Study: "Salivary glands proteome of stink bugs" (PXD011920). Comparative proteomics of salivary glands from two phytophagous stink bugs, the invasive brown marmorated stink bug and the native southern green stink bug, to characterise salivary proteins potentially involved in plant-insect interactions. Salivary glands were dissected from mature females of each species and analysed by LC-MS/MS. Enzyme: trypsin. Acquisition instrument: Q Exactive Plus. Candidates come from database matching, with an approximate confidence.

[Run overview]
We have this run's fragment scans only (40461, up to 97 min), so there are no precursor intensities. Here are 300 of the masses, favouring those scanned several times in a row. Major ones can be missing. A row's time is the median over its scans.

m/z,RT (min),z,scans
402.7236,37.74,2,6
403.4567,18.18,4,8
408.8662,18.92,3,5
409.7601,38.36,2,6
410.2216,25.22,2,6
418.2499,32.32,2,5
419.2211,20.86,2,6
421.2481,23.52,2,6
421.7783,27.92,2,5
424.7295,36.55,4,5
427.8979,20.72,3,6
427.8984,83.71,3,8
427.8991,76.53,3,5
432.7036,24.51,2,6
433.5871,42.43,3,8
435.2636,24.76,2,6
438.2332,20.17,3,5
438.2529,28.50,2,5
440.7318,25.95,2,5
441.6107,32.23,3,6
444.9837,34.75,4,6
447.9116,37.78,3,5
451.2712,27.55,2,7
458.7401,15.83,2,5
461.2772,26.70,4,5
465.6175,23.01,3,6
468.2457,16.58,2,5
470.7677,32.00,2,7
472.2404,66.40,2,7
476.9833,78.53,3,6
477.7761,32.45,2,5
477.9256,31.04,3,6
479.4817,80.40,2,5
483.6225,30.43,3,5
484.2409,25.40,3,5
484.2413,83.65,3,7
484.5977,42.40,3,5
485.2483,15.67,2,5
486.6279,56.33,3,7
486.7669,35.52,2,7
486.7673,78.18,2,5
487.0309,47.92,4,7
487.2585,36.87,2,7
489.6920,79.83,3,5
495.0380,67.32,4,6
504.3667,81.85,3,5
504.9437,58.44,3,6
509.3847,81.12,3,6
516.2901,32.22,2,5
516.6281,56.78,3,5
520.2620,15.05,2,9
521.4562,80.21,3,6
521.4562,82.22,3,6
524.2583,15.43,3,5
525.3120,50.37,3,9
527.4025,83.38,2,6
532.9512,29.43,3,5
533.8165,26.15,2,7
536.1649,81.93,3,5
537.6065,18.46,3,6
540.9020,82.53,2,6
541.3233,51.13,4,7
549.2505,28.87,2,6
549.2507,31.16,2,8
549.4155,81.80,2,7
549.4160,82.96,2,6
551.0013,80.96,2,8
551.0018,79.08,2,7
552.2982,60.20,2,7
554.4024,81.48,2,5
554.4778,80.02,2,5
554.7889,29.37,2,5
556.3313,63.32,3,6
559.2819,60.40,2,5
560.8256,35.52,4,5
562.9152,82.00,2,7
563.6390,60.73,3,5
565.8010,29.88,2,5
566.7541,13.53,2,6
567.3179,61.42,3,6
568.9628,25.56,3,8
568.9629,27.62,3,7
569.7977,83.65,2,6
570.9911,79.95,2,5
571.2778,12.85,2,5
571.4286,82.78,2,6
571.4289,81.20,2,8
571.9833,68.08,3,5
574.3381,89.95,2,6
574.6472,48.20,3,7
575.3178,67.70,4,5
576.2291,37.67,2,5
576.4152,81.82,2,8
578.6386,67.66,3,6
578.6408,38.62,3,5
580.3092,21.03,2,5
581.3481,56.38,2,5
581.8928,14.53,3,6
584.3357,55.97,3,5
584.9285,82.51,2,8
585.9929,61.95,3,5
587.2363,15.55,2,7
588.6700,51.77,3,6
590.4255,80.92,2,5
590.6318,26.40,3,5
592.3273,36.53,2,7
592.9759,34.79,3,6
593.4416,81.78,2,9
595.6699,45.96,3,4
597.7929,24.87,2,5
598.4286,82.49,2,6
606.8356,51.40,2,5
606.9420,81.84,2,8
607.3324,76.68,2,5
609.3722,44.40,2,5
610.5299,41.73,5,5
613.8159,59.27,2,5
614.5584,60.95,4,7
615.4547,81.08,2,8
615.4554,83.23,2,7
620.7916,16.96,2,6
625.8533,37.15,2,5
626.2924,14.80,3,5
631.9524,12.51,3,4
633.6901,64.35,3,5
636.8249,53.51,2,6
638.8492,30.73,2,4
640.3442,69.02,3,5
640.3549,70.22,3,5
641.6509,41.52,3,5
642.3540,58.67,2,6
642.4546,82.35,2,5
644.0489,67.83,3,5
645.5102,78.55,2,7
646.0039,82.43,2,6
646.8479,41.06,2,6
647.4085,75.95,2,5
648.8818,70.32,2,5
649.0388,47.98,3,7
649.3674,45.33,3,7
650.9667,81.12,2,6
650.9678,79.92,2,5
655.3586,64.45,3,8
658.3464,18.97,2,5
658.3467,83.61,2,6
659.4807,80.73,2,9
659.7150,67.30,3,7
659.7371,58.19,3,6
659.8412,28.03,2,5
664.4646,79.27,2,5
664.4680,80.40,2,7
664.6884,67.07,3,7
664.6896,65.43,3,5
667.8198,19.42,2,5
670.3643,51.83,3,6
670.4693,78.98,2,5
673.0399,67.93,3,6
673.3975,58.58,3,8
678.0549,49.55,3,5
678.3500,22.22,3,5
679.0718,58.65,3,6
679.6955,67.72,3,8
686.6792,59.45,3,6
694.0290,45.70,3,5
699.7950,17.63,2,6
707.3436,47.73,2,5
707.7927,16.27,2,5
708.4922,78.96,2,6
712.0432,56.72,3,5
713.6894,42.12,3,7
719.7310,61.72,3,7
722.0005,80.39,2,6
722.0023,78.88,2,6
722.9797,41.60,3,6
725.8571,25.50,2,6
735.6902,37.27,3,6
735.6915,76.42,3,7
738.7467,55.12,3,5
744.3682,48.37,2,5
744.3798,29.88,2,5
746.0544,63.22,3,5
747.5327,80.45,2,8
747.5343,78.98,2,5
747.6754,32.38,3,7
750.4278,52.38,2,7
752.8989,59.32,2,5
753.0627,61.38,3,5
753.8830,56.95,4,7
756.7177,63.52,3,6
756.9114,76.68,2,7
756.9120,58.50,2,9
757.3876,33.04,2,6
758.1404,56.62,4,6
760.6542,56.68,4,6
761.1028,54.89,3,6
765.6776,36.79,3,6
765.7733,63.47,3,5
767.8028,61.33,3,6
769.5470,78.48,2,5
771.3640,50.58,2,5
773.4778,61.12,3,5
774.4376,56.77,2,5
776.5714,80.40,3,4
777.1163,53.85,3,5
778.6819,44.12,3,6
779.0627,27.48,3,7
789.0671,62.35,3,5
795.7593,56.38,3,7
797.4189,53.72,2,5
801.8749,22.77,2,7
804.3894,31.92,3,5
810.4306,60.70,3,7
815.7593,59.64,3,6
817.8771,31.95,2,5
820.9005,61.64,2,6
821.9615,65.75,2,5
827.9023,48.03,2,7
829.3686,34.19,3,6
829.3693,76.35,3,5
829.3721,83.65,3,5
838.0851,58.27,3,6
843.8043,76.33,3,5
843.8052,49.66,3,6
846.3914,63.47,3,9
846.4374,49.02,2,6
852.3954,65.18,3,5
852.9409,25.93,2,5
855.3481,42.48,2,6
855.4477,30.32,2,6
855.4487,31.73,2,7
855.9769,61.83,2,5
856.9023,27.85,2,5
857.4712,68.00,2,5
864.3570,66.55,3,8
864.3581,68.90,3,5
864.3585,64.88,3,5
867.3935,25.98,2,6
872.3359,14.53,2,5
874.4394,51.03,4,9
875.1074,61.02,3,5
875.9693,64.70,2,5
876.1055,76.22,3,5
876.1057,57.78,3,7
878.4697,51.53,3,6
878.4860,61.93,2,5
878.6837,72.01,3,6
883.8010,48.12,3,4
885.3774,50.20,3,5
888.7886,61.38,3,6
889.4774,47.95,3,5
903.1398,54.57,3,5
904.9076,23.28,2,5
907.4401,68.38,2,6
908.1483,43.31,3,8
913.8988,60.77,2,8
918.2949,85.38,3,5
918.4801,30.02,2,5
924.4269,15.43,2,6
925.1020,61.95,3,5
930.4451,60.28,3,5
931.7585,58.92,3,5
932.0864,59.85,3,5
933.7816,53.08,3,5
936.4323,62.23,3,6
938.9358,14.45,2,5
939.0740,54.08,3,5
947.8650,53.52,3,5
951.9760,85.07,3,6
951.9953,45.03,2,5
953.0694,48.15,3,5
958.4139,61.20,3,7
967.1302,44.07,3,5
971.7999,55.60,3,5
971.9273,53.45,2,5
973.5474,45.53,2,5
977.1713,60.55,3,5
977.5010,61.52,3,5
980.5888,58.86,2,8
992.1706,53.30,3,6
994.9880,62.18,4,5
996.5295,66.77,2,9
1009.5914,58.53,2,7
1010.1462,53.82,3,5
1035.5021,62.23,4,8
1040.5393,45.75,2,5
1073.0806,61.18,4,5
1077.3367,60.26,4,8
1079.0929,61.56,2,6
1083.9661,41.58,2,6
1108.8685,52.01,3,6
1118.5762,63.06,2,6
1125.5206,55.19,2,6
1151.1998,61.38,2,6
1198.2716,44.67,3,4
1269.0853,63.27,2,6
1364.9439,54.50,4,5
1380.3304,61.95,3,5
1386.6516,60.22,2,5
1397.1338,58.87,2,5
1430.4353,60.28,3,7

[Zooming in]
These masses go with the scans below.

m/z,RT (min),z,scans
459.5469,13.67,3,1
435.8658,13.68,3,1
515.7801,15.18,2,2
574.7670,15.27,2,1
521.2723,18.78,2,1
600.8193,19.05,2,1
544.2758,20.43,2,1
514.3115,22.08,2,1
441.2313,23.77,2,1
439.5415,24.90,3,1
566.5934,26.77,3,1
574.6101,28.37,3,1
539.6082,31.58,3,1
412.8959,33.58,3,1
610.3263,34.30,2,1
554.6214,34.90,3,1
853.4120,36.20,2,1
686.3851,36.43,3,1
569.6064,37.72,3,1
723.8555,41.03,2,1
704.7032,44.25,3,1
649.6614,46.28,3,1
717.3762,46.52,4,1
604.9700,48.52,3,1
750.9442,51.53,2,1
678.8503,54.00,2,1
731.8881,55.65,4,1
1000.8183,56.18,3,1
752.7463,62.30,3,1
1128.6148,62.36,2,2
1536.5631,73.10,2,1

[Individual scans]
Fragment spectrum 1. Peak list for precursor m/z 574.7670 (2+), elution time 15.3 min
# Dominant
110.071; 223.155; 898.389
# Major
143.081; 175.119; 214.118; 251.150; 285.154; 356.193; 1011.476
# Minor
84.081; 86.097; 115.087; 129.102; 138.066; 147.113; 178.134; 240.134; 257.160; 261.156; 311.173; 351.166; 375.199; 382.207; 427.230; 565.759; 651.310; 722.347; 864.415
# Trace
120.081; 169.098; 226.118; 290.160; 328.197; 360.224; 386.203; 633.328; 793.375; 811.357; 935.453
Peak assignments: -
Candidate sequences: unassigned

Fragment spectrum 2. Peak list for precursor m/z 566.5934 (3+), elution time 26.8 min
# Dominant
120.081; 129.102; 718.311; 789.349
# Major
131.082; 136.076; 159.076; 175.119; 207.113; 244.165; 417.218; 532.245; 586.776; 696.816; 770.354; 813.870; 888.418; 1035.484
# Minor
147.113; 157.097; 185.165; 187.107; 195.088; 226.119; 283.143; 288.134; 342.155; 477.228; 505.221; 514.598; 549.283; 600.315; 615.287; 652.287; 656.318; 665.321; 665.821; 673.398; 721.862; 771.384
Peak assignments: y1 +R at 175.119, y3 +QN at 417.218, y4 +D at 532.245, y6 +GE at 718.311, y7 +A at 789.349, y8 +V at 888.418, y9 +F at 1035.484, y10(2+) +H at 586.776, y11(2+) +G at 615.287, y12(2+) +Y at 696.816, y13(2+) +F at 770.354, y14(2+) +S at 813.870, b2 +AS at 159.076, b3-18 at 288.134, a2 at 131.082, GH internal at 195.088, GHF internal at 342.155, FYGH internal at 505.221, immonium F at 120.081, immonium Y at 136.076
Candidate sequences:
  ASFYGHFVAGEDQNR | 99%

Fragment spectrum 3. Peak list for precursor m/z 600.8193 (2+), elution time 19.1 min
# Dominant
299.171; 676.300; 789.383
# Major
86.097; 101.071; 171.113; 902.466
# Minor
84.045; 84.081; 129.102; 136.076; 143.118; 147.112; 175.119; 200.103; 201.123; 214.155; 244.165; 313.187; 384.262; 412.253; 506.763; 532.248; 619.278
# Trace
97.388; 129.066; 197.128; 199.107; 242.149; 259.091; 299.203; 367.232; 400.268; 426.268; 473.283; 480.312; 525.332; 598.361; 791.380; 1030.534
Peak assignments: y1 +R at 175.119, y5 at 532.248, y6 +S at 619.278, y7 +G at 676.300, y8 +L at 789.383, y9 +I at 902.466, y10 +Q at 1030.534, b2 +VA at 171.113, b3 +Q at 299.171, b4 +I at 412.253, y10-18(2+) at 506.763, a2 at 143.118, a4 at 384.262, AQ internal at 200.103, QI-28 internal at 214.155, QI internal at 242.149, AQI internal at 313.187, AQIL internal at 426.268, immonium E-18 at 84.045, immonium L/I at 86.097, immonium Q at 101.071
Candidate sequences:
  VAQILGSGGNER | 99%

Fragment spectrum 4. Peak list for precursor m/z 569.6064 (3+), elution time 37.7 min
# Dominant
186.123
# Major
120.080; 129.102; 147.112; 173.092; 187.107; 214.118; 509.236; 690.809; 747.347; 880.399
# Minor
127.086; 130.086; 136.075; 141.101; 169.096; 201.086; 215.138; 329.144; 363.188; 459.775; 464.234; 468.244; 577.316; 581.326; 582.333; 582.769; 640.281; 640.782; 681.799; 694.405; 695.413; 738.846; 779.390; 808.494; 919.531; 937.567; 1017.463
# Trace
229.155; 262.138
Peak assignments: y1 +K at 147.112, y2 +D at 262.138, y3 +T at 363.188, y4 +T at 464.234, y5 +L at 577.316, y8 +GMD at 880.399, y9 +H at 1017.463, y9(2+) at 509.236, y10(2+) +F at 582.769, y11(2+) +N(deam) at 640.281, y12(2+) +T at 690.809, y13(2+) +L at 747.347, b2 +NV at 214.118, y1-18 at 129.102, y1-17 at 130.086, y3-18(2+) at 173.092, y12-18(2+) at 681.799, a2 at 186.123, LT internal at 215.138, immonium F at 120.080, y11(2+) isotope at 640.782
Candidate sequences:
  NVLTN(deam)FHGMDLTTDK | 98%

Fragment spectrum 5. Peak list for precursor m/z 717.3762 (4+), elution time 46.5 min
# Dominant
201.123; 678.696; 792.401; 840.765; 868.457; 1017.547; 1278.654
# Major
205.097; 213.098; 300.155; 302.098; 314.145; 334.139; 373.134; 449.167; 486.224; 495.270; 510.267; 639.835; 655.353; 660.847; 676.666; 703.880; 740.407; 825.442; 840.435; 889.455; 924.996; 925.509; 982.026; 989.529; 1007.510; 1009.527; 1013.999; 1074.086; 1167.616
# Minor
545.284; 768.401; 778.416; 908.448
Peak assignments: y2 +GH at 213.098, y3 +T at 314.145, y5 +PV at 510.267, y8 +PNA at 792.401, y12 at 1278.654, y12(2+) at 639.835, y13(2+) +K at 703.880, y14(2+) +E at 768.401, y16(2+) +SI at 868.457, y17(2+) +L at 924.996, y18(2+) +N at 982.026, y19(2+) +A at 1017.547, y19(3+) at 678.696, y20(2+) +L at 1074.086, y22(3+) +DA at 778.416, y24(3+) +GE at 840.435, y25(3+) +F at 889.455, b2 +SI at 201.123, b17-17(2+) at 908.448, FG internal at 205.097, DAL internal at 300.155, GED internal at 302.098, FGE internal at 334.139, GEDA internal at 373.134, FGED internal at 449.167, y24(3+) isotope at 840.765
Candidate sequences:
  SIFGEDALANLSIEKPFNKPNAPVTGH | 99%

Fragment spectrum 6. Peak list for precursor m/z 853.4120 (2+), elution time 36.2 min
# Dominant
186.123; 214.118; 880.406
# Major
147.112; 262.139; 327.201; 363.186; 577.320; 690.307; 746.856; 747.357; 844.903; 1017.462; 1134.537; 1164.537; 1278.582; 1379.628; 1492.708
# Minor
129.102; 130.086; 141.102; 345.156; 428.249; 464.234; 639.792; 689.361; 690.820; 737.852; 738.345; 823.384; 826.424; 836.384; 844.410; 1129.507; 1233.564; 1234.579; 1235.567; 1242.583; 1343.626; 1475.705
Compared with scan 4, the neutral mass is about 0.99 Da lighter. The peaks in common include scan 4's b2, y1, y2, y3, y4, y5, y8 and y9. Moved by the same mass, divided by the ion's charge: that scan's y11(2+) to 639.792, y13(2+) to 746.856.
Peak assignments: y1 +K at 147.112, y2 +D at 262.139, y3 +T at 363.186, y4 +T at 464.234, y5 +L at 577.320, y7 +MD at 823.384, y8 +G at 880.406, y9 +H at 1017.462, y10 +F at 1164.537, y11 +N at 1278.582, y11(2+) at 639.792, y12 +T at 1379.628, y13 +L at 1492.708, y13(2+) at 746.856, b2 +NV at 214.118, b3 +L at 327.201, b4 +T at 428.249, b6 +NF at 689.361, b7 +H at 826.424, b10 +GMD at 1129.507, b11 +L at 1242.583, b12 +T at 1343.626, y1-18 at 129.102, y1-17 at 130.086, y13-18(2+) at 737.852, y13-17(2+) at 738.345, a2 at 186.123, parent-18(2+) at 844.410, parent-17(2+) at 844.903, y13(2+) isotope at 747.357
Candidate sequences:
  NVLTNFHGMDLTTDK | 99%

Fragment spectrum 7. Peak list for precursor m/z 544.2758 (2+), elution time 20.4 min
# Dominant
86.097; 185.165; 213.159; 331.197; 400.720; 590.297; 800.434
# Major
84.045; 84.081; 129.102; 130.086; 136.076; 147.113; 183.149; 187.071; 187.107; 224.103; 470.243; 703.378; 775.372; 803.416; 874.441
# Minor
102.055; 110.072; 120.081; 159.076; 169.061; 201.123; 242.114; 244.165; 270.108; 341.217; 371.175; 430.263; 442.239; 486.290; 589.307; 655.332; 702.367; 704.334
Peak assignments: y1 +K at 147.113, y3 +PS at 331.197, y4 +V at 430.263, y5 +C(cam) at 590.297, y6 +I at 703.378, y7 +P at 800.434, y7(2+) at 400.720, b2 +EG at 187.071, y1-18 at 129.102, y1-17 at 130.086, y8-18(2+) at 442.239, b2-18 at 169.061, b3-18 at 270.108, a1 at 102.055, a2 at 159.076, PIC(cam) internal at 371.175, PIC(cam)V internal at 470.243, immonium E-18 at 84.045, immonium K-17 at 84.081, immonium L/I at 86.097
Candidate sequences:
  EGTPIC(cam)VPSK | 99%

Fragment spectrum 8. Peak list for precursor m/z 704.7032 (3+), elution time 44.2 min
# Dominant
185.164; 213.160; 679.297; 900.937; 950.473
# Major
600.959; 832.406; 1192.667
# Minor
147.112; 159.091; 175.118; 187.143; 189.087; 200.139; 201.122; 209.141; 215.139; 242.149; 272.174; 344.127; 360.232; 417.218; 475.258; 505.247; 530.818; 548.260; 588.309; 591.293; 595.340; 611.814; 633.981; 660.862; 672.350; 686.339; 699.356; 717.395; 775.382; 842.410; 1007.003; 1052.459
Peak assignments: y1 +R at 175.118, y3 +QN at 417.218, y4 +M at 548.260, y5 +M at 679.297, y8 +EML at 1052.459, y12(2+) at 775.382, y13(2+) +N at 832.406, y14(2+) +H at 900.937, y14(3+) at 600.959, y15(2+) +V at 950.473, y15(3+) at 633.981, y16(2+) +L at 1007.003, b2 +VL at 213.160, b9(2+) at 530.818, b10(2+) +E at 595.340, b11(2+) +M at 660.862, b12(2+) +L at 717.395, a2 at 185.164
Candidate sequences:
  VLVHNVRELEMLMMQNR | 99%

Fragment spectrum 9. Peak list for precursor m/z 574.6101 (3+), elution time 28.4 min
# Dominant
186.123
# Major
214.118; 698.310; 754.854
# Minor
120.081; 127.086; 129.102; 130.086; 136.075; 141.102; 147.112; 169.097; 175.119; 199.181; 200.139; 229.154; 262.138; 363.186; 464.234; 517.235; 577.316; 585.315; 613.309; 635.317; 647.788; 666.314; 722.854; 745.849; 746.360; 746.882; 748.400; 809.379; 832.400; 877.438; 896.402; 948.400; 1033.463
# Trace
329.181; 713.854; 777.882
Compared with scan 6, this peptide measures about 16.00 Da heavier. Recurring here: scan 6's b2, y1, y2, y3, y4 and y5. Moved by the same mass, divided by the ion's charge: scan 6's y8 to 896.402, y9 to 1033.463, y11(2+) to 647.788, y13(2+) to 754.854.
Peak assignments: y1 +K at 147.112, y2 +D at 262.138, y3 +T at 363.186, y4 +T at 464.234, y5 +L at 577.316, y8 +GM(ox)D at 896.402, y9 +H at 1033.463, y9(2+) at 517.235, y11(2+) +NF at 647.788, y12(2+) +T at 698.310, y13(2+) +L at 754.854, b2 +NV at 214.118, y1-18 at 129.102, y1-17 at 130.086, y8-64 at 832.400, y12-64(2+) at 666.314, y13-64(2+) at 722.854, y13-18(2+) at 745.849, a2 at 186.123, LTN internal at 329.181, immonium F at 120.081
Candidate sequences:
  NVLTNFHGM(ox)DLTTDK | 99%

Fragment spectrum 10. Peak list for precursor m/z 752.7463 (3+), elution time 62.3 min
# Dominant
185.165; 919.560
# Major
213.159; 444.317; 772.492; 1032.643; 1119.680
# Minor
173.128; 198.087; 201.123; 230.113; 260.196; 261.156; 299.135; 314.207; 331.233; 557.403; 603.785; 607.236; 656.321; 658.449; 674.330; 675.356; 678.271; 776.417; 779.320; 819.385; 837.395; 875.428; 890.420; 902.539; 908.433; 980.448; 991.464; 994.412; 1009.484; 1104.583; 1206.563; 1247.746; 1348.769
Peak assignments: y2 +IK at 260.196, y3 +A at 331.233, y4 +L at 444.317, y5 +I at 557.403, y6 +T at 658.449, y7 +N at 772.492, y8 +F at 919.560, y9 +I at 1032.643, y10 +S at 1119.680, y11 +Q at 1247.746, y12 +T at 1348.769, b2 +LV at 213.159, b3 +T at 314.207, b7 at 674.330, b8 +Y at 837.395, b9 +A at 908.433, b10 +T at 1009.484, y8-17 at 902.539, b7-18 at 656.321, b8-18 at 819.385, b9-18 at 890.420, b10-18 at 991.464, b12-18 at 1206.563, a2 at 185.165, VT-28 internal at 173.128, VT internal at 201.123, TQ internal at 230.113
Candidate sequences:
  LVTSDGTYATQSIFNTILAIK | 90%

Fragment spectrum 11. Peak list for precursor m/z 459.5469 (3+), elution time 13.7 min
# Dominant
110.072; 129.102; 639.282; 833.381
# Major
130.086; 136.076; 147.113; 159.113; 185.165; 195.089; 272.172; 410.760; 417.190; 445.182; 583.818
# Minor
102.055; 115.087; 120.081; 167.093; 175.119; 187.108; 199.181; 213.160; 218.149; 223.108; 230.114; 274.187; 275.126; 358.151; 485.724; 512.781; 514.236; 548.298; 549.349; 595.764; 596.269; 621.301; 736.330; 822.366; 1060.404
Peak assignments: -
Candidate sequences: not identified

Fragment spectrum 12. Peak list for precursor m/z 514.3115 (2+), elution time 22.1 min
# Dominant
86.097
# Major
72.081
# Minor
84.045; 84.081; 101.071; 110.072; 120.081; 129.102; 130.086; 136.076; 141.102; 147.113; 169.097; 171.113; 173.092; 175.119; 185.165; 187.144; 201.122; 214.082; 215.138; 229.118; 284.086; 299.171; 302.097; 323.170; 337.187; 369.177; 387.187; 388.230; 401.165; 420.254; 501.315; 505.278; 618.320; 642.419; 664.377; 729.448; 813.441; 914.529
Peak assignments: y1 +K at 147.113, y6 at 642.419, y7 +S at 729.448, y9 +GQ at 914.529, b2 +IG at 171.113, b3 +Q at 299.171, y1-18 at 129.102, y1-17 at 130.086, y8-18(2+) at 420.254, b4-17 at 369.177, LS internal at 201.122, immonium V at 72.081, immonium Q-17 at 84.045, immonium K-17 at 84.081, immonium L/I at 86.097, immonium Q at 101.071
Candidate sequences:
  IGQSPVVLSK | 99%

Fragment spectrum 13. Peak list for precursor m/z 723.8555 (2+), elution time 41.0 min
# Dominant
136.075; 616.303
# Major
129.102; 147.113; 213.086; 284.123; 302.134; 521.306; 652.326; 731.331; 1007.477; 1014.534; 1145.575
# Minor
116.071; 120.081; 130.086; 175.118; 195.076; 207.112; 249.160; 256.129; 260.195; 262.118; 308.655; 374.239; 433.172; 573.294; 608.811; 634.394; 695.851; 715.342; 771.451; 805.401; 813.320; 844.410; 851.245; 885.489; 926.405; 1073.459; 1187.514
Peak assignments: y1 +K at 147.113, y2 +L at 260.195, y3 +N at 374.239, y4 +F at 521.306, y5 +L at 634.394, y6 +H at 771.451, y7 +N at 885.489, y8 +E at 1014.534, y9 +M at 1145.575, y9(2+) at 573.294, y10(2+) +A at 608.811, y11(2+) +S at 652.326, b3 +(ac)-TSA at 302.134, b4 +M at 433.172, b7 +ENH at 813.320, b8 +L at 926.405, b9 +F at 1073.459, b10 +N at 1187.514, y1-18 at 129.102, y1-17 at 130.086, b2-18 at 213.086, b3-18 at 284.123, a1 at 116.071, parent-17(2+) at 715.342, FN internal at 262.118, immonium F at 120.081
Candidate sequences:
  (ac)-TSAMENHLFNLK | 99%

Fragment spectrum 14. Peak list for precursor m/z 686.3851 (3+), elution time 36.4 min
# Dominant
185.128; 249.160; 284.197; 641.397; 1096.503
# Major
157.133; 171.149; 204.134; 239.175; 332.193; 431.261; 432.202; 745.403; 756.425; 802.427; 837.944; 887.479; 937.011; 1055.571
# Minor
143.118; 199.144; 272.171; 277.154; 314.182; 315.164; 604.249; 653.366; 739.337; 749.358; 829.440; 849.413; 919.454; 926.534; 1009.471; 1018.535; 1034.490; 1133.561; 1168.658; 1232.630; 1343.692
Peak assignments: y2 +GK at 204.134, y3 +Q at 332.193, y4 +V at 431.261, y6 +PI at 641.397, y7 +D at 756.425, y9 +AV at 926.534, y10 +E at 1055.571, y11 +L at 1168.658, y12(2+) +H at 653.366, y14(2+) +PS at 745.403, y15(2+) +N at 802.427, y16(2+) +A at 837.944, y17(2+) +V at 887.479, y18(2+) +V at 937.011, b2 +LA at 185.128, b3 +V at 284.197, y3-18 at 314.182, y3-17 at 315.164, a2 at 157.133, VV-28 internal at 171.149, VV internal at 199.144
Candidate sequences:
  LAVVANPSHLEAVDPIVQGK | 99%

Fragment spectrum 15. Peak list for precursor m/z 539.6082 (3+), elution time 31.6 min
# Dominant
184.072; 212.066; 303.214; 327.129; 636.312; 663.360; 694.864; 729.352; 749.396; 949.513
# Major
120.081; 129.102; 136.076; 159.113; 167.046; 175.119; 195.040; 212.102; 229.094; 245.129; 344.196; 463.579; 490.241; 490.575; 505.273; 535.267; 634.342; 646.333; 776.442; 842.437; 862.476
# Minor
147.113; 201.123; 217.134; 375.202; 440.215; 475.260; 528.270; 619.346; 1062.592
Peak assignments: y1 +R at 175.119, y2 +K at 303.214, y4 +SD at 505.273, y5 +M at 636.312, y6 +L at 749.396, y6(2+) at 375.202, y7 +L at 862.476, y8 +S at 949.513, y8(2+) at 475.260, y9 +L at 1062.592, y11(2+) +ND at 646.333, y12(2+) +P at 694.864, y12(3+) at 463.579, b2 +NN at 229.094, b2-17 at 212.066, LS internal at 201.123, NP internal at 212.102, PND internal at 327.129, PNDL internal at 440.215
Candidate sequences:
  NNPNDLSLLMSDKR | 99%

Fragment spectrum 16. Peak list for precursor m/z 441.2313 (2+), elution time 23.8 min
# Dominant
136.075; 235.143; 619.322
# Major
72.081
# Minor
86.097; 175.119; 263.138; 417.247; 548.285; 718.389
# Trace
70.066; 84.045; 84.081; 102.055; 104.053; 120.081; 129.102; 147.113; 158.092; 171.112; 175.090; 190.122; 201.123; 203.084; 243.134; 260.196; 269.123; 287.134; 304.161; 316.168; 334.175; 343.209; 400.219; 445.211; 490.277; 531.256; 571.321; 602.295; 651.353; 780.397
Peak assignments: y1 +R at 175.119, y2 +E at 304.161, y3 +L at 417.247, y4 +M at 548.285, y5 +A at 619.322, y6 +V at 718.389, b2 +YV at 263.138, b3 +A at 334.175, y1-17 at 158.092, y2-17 at 287.134, y3-17 at 400.219, y4-17 at 531.256, y5-17 at 602.295, b3-18 at 316.168, a2 at 235.143, VA internal at 171.112, AM-28 internal at 175.090, AM internal at 203.084, LE internal at 243.134, AMLE internal at 445.211, immonium V at 72.081, immonium E-18 at 84.045, immonium L/I at 86.097, immonium E at 102.055, immonium M at 104.053, immonium Y at 136.075
Candidate sequences:
  YVAMLER | 99%

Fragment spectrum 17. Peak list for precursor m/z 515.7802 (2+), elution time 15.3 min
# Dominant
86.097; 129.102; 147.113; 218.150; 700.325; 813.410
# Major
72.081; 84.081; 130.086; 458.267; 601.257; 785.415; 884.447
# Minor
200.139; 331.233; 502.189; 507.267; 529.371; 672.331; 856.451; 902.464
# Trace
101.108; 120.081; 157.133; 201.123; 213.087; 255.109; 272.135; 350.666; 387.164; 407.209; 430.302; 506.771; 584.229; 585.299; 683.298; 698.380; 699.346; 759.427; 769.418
Peak assignments: y1 +K at 147.113, y2 +A at 218.150, y3 +I at 331.233, y4 +V at 430.302, y5 +V at 529.371, y7 +DD at 759.427, y8(2+) +R at 458.267, b2 +DR at 272.135, b3 +D at 387.164, b4 +D at 502.189, b5 +V at 601.257, b6 +V at 700.325, b6(2+) at 350.666, b7 +I at 813.410, b7(2+) at 407.209, b8 +A at 884.447, y1-18 at 129.102, y1-17 at 130.086, y2-18 at 200.139, y2-17 at 201.123, b2-17 at 255.109, b5-17 at 584.229, b6-17 at 683.298, a6 at 672.331, a7 at 785.415, a8 at 856.451, parent-18(2+) at 506.771, parent-17(2+) at 507.267, immonium V at 72.081, immonium K-17 at 84.081, immonium L/I at 86.097, immonium K at 101.108
Candidate sequences:
  DRDDVVIAK | 99%

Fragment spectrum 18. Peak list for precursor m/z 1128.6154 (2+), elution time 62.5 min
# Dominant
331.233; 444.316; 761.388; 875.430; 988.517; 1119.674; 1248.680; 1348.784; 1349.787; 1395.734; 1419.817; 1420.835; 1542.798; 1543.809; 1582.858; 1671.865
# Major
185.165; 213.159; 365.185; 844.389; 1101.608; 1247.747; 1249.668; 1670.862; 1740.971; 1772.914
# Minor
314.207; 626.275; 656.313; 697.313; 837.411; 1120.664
The same neutral mass as scan 10, at another charge and at about the same time. Recurring here: that scan's b2, b3, b8, y3, y4, y10, y11 and y12.
Peak assignments: y3 +AIK at 331.233, y4 +L at 444.316, y10 at 1119.674, y11 +Q at 1247.747, y12 +T at 1348.784, y13 +A at 1419.817, y14 +Y at 1582.858, y16 +GT at 1740.971, b2 +LV at 213.159, b3 +T at 314.207, b8 at 837.411, b7-18 at 656.313, a2 at 185.165, y12 isotope at 1349.787
Candidate sequences:
  LVTSDGTYATQSIFNTILAIK | 99%

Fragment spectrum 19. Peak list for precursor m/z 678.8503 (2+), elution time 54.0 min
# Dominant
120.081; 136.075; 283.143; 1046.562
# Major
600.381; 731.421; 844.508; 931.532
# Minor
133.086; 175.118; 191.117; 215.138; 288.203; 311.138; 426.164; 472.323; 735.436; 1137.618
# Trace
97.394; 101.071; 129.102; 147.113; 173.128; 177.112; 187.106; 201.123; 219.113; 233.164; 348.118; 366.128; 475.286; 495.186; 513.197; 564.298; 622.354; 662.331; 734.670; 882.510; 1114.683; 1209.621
Peak assignments: y1 +R at 175.118, y2 +L at 288.203, y4 +AI at 472.323, y5 +Q at 600.381, y6 +M at 731.421, y7 +L at 844.508, y8 +S at 931.532, y9 +D at 1046.562, y10 +Y at 1209.621, b2 +FY at 311.138, b3 +D at 426.164, b4 +S at 513.197, b4-18 at 495.186, a2 at 283.143, SL-28 internal at 173.128, SL internal at 201.123, YDS-18 internal at 348.118, YDS internal at 366.128, immonium Q at 101.071, immonium F at 120.081, immonium Y at 136.075
Candidate sequences:
  FYDSLMQAILR | 99%

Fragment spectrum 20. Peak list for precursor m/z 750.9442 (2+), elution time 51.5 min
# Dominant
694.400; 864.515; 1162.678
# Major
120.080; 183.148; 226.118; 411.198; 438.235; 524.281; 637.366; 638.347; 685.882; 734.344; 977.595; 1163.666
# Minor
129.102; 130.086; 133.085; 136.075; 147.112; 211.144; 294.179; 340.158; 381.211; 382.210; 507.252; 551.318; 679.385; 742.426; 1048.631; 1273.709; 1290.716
Peak assignments: y1 +K at 147.112, y2 +F at 294.179, y3 +S at 381.211, y4 +G at 438.235, y5 +I at 551.318, y6 +S at 638.347, y8 +LL at 864.515, y9 +I at 977.595, y10 +A at 1048.631, y11 +N at 1162.678, y12 +Q at 1290.716, y13(2+) +P at 694.400, b2 +IP at 211.144, b5 +QNA at 524.281, b6 +I at 637.366, y1-18 at 129.102, y1-17 at 130.086, y12-17 at 1273.709, y13-17(2+) at 685.882, b5-17 at 507.252, a2 at 183.148, parent-17(2+) at 742.426, PQ internal at 226.118, PQN internal at 340.158, PQNA internal at 411.198, immonium F at 120.080
Candidate sequences:
  IPQNAILLSIGSFK | 99%

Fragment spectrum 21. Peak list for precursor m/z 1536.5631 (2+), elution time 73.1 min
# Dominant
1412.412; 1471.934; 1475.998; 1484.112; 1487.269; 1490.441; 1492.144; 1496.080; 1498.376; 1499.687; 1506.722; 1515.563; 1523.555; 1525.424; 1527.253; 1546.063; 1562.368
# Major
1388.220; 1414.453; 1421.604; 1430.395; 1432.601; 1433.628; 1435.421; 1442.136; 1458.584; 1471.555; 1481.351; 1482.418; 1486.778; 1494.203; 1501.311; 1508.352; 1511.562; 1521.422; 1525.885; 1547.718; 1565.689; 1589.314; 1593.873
Peak assignments: -
Candidate sequences: none found

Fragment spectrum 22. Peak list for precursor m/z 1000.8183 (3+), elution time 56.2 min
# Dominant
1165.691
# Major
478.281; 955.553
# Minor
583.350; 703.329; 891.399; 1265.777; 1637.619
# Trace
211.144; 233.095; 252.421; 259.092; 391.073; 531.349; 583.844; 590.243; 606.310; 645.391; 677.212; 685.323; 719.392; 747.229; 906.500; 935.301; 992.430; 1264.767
Peak assignments: y5 at 531.349, y6 +N at 645.391, y9 +PNV at 955.553, y9(2+) at 478.281, y11 +PL at 1165.691, y11(2+) at 583.350, y12 +V at 1264.767, b2 +TM at 233.095, b5 +LED at 590.243, b6 +L at 703.329, b8 +GM at 891.399, b14 at 1637.619, b6-18 at 685.323, PL internal at 211.144, EE internal at 259.092
Candidate sequences:
  TMLEDLGMDEDEEEVVPLPNVNSAILK | 90%

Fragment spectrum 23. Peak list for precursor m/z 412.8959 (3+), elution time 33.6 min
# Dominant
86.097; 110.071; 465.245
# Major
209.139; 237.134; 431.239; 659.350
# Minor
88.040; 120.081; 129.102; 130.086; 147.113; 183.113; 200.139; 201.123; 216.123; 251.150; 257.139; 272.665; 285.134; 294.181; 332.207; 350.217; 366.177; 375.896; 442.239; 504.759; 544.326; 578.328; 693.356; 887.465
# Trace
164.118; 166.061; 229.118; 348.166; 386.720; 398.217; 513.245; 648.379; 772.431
Peak assignments: y1 +K at 147.113, y2 +F at 294.181, y3 +H at 431.239, y3(2+) at 216.123, y4 +I at 544.326, y4(2+) at 272.665, y5 +D at 659.350, y6 +I at 772.431, y6(2+) at 386.720, y7 +D at 887.465, b2 +HV at 237.134, b3 +L at 350.217, b4 +D at 465.245, b5 +I at 578.328, b6 +D at 693.356, y1-18 at 129.102, y1-17 at 130.086, b3-18 at 332.207, a2 at 209.139, LD-28 internal at 201.123, LD internal at 229.118, IH internal at 251.150, HF-28 internal at 257.139, HF internal at 285.134, DIH internal at 366.177, IHF internal at 398.217, DIHF internal at 513.245, immonium L/I at 86.097, immonium D at 88.040, immonium H at 110.071, immonium F at 120.081
Candidate sequences:
  HVLDIDIHFK | 99%

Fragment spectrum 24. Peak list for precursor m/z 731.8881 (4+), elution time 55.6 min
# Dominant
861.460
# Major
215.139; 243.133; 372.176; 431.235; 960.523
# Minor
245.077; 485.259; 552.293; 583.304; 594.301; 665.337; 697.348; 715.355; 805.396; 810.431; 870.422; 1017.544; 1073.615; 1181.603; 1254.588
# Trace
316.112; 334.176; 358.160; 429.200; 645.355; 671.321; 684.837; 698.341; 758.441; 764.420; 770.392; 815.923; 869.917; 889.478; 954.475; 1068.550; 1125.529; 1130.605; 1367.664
Peak assignments: y4 at 594.301, y5 +A at 665.337, y6 +V at 764.420, y7 +P at 861.460, y7(2+) at 431.235, y8 +V at 960.523, y9 +L at 1073.615, y14(2+) at 815.923, b2 +IE at 243.133, b3 +E at 372.176, b4 +I at 485.259, b8 at 954.475, b10 +LN at 1181.603, b14(2+) at 805.396, b15(2+) +E at 869.917, b20(2+) at 1130.605, a2 at 215.139, DE internal at 245.077, AED internal at 316.112, DEL internal at 358.160, IAED internal at 429.200, PVAHF internal at 552.293, PKDEL internal at 583.304, PKDELN internal at 697.348, PVAHFY internal at 715.355, b15(2+) isotope at 870.422
Candidate sequences:
  IEEIPKDELNIAEDELLVPVAHFYK | 99%

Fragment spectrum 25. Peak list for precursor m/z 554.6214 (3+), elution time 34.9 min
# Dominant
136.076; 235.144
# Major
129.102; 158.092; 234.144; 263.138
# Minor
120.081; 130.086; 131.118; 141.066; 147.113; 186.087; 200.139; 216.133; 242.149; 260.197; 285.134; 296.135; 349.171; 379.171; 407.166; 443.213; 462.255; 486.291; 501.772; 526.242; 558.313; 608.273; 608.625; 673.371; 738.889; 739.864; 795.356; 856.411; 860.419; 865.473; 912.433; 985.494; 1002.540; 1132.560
Peak assignments: y1 +K at 147.113, y2 +L at 260.197, y4 +PE at 486.291, y7 +ELH at 865.473, y8 +H at 1002.540, y8(2+) at 501.772, y9(2+) +L at 558.313, y11(2+) +MV at 673.371, y12(2+) +M at 738.889, b2 +NA at 186.087, y1-18 at 129.102, y1-17 at 130.086, a2 at 158.092
Candidate sequences:
  NAMMVLHELHPELK | 99%

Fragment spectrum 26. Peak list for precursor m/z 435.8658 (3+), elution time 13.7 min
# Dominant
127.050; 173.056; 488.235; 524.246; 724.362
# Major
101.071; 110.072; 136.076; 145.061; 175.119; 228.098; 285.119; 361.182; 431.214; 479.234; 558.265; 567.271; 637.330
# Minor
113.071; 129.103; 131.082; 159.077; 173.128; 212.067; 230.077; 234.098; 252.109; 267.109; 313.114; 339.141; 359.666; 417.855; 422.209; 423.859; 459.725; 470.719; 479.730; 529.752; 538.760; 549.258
Peak assignments: y1 +R at 175.119, y3 +GE at 361.182, y4 +Y at 524.246, y5 +I at 637.330, y6 +S at 724.362, y7(2+) +H at 431.214, y8(2+) +G at 459.725, y9(2+) +G at 488.235, y10(2+) +T at 538.760, y11(2+) +G at 567.271, b2 +GD at 173.056, b3 +G at 230.077, y7-18(2+) at 422.209, y9-18(2+) at 479.234, y10-18(2+) at 529.752, y11-18(2+) at 558.265, b3-18 at 212.067, b4-18 at 313.114, a2 at 145.061, GT-28 internal at 131.082, GT internal at 159.077, GGH internal at 252.109, GGHS internal at 339.141, immonium H at 110.072, immonium Y at 136.076
Candidate sequences:
  GDGTGGHSIYGER | 99%

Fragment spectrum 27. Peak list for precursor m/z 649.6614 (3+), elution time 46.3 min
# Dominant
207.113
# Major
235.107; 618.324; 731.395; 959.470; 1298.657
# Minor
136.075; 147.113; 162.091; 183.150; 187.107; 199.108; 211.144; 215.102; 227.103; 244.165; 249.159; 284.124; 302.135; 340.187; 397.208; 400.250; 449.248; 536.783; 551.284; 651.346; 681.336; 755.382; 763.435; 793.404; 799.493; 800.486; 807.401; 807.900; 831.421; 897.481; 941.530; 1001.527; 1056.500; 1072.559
Peak assignments: y1 +K at 147.113, y2 +P at 244.165, y5 +PYN at 618.324, y6 +H at 755.382, y8 +GF at 959.470, y9 +I at 1072.559, y9(2+) at 536.783, y11 +PE at 1298.657, y14(2+) +DSL at 807.401, b2 +SF at 235.107, a2 at 207.113, LP-28 internal at 183.150, VD-28 internal at 187.107, PE-28 internal at 199.108, LP internal at 211.144, VD internal at 215.102, PE internal at 227.103, VDS-18 internal at 284.124, VDS internal at 302.135, LPE internal at 340.187, PEIG internal at 397.208, PEIGFH internal at 681.336, immonium Y at 136.075, y14(2+) isotope at 807.900
Candidate sequences:
  SFVDSLPEIGFHPYNPK | 99%

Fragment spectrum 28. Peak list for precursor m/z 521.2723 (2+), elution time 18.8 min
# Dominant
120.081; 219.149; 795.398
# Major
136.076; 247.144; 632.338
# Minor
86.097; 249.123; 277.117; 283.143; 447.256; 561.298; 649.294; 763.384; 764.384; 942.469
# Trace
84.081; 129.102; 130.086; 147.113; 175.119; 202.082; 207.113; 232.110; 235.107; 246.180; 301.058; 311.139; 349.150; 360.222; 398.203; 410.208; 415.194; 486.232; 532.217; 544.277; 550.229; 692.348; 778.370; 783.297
Peak assignments: y1 +K at 147.113, y2 +V at 246.180, y3 +N at 360.222, y4 +S at 447.256, y5 +N at 561.298, y6 +A at 632.338, y7 +Y at 795.398, y7(2+) at 398.203, y8 +F at 942.469, b2 +VF at 247.144, b3 +Y at 410.208, y1-18 at 129.102, y1-17 at 130.086, y5-17 at 544.277, y7-17 at 778.370, a2 at 219.149, NS internal at 202.082, YA-28 internal at 207.113, YA internal at 235.107, FY-28 internal at 283.143, FY internal at 311.139, YAN internal at 349.150, NSNV internal at 415.194, immonium K-17 at 84.081, immonium F at 120.081, immonium Y at 136.076
Candidate sequences:
  VFYANSNVK | 99%

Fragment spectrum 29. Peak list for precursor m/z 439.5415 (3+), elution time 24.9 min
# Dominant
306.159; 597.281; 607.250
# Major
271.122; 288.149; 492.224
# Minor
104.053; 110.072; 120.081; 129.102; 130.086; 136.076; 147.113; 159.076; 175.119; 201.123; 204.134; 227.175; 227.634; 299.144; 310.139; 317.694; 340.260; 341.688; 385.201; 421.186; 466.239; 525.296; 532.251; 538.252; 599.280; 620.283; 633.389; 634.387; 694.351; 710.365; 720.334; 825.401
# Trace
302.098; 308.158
Peak assignments: y1 +R at 175.119, y2 +M at 306.159, y3 +D at 421.186, y4 +A at 492.224, y5 +D at 607.250, y6 +I at 720.334, b2 +MR at 288.149, b3 +P at 385.201, b5 +PD at 597.281, b5(2+) at 299.144, b6 +I at 710.365, b2-17 at 271.122, DAD internal at 302.098, PPD internal at 310.139, RPPD internal at 466.239, PPDID internal at 538.252, immonium M at 104.053
Candidate sequences:
  MRPPDIDADMR | 99%

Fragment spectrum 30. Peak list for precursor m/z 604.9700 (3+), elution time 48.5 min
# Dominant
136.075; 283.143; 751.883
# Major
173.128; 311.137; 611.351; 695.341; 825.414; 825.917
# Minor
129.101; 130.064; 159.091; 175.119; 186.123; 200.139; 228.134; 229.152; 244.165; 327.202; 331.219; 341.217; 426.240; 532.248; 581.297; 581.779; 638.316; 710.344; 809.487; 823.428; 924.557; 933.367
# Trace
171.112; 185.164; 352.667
Peak assignments: y1 +R at 175.119, y2 +R at 331.219, y5(2+) +EED at 352.667, y8(2+) +LMD at 532.248, y9(2+) +V at 581.779, y10(2+) +L at 638.316, y11(2+) +N at 695.341, y12(2+) +L at 751.883, y13(2+) +F at 825.414, b2 +YF at 311.137, y7-17 at 933.367, a2 at 283.143, LN-28 internal at 200.139, LN internal at 228.134, NLV internal at 327.202, LNL internal at 341.217, immonium Y at 136.075, y13(2+) isotope at 825.917
Candidate sequences:
  YFLNLVLMDEEDRR | 99%

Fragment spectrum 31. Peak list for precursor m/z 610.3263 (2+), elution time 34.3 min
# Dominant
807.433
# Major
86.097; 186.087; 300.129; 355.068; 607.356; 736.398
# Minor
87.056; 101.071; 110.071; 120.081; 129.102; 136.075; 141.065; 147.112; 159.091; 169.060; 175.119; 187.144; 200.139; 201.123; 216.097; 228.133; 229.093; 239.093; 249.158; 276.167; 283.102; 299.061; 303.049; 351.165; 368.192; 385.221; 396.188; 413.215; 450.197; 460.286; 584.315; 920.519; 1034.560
Peak assignments: y1 +R at 175.119, y2 +T at 276.167, y4 +AI at 460.286, y5 +F at 607.356, y6 +E at 736.398, y7 +A at 807.433, y8 +L at 920.519, y9 +N at 1034.560, b2 +AN at 186.087, b3 +N at 300.129, b4 +L at 413.215, b2-17 at 169.060, b3-17 at 283.102, b4-17 at 396.188, a4 at 385.221, NL-28 internal at 200.139, NL internal at 228.133, NN internal at 229.093, immonium L/I at 86.097, immonium N at 87.056, immonium F at 120.081
Candidate sequences:
  ANNLAEFAITR | 99%

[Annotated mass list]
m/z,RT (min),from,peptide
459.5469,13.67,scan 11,unknown
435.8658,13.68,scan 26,GDGTGGHSIYGER
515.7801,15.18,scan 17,DRDDVVIAK
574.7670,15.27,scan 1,unknown
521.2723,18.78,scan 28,VFYANSNVK
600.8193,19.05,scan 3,VAQILGSGGNER
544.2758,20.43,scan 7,EGTPIC(cam)VPSK
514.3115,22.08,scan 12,IGQSPVVLSK
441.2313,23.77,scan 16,YVAMLER
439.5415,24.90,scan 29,MRPPDIDADMR
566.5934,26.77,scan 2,ASFYGHFVAGEDQNR
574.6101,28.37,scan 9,NVLTNFHGM(ox)DLTTDK
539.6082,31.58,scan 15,NNPNDLSLLMSDKR
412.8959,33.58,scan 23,HVLDIDIHFK
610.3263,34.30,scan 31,ANNLAEFAITR
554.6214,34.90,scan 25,NAMMVLHELHPELK
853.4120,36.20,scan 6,NVLTNFHGMDLTTDK
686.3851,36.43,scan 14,LAVVANPSHLEAVDPIVQGK
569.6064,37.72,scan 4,NVLTN(deam)FHGMDLTTDK
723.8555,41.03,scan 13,(ac)-TSAMENHLFNLK
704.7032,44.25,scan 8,VLVHNVRELEMLMMQNR
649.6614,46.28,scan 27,SFVDSLPEIGFHPYNPK
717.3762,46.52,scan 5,SIFGEDALANLSIEKPFNKPNAPVTGH
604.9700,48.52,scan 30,YFLNLVLMDEEDRR
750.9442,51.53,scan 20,IPQNAILLSIGSFK
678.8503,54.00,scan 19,FYDSLMQAILR
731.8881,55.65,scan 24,IEEIPKDELNIAEDELLVPVAHFYK
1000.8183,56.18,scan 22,TMLEDLGMDEDEEEVVPLPNVNSAILK
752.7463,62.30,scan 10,LVTSDGTYATQSIFNTILAIK
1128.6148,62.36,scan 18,LVTSDGTYATQSIFNTILAIK
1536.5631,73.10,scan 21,unknown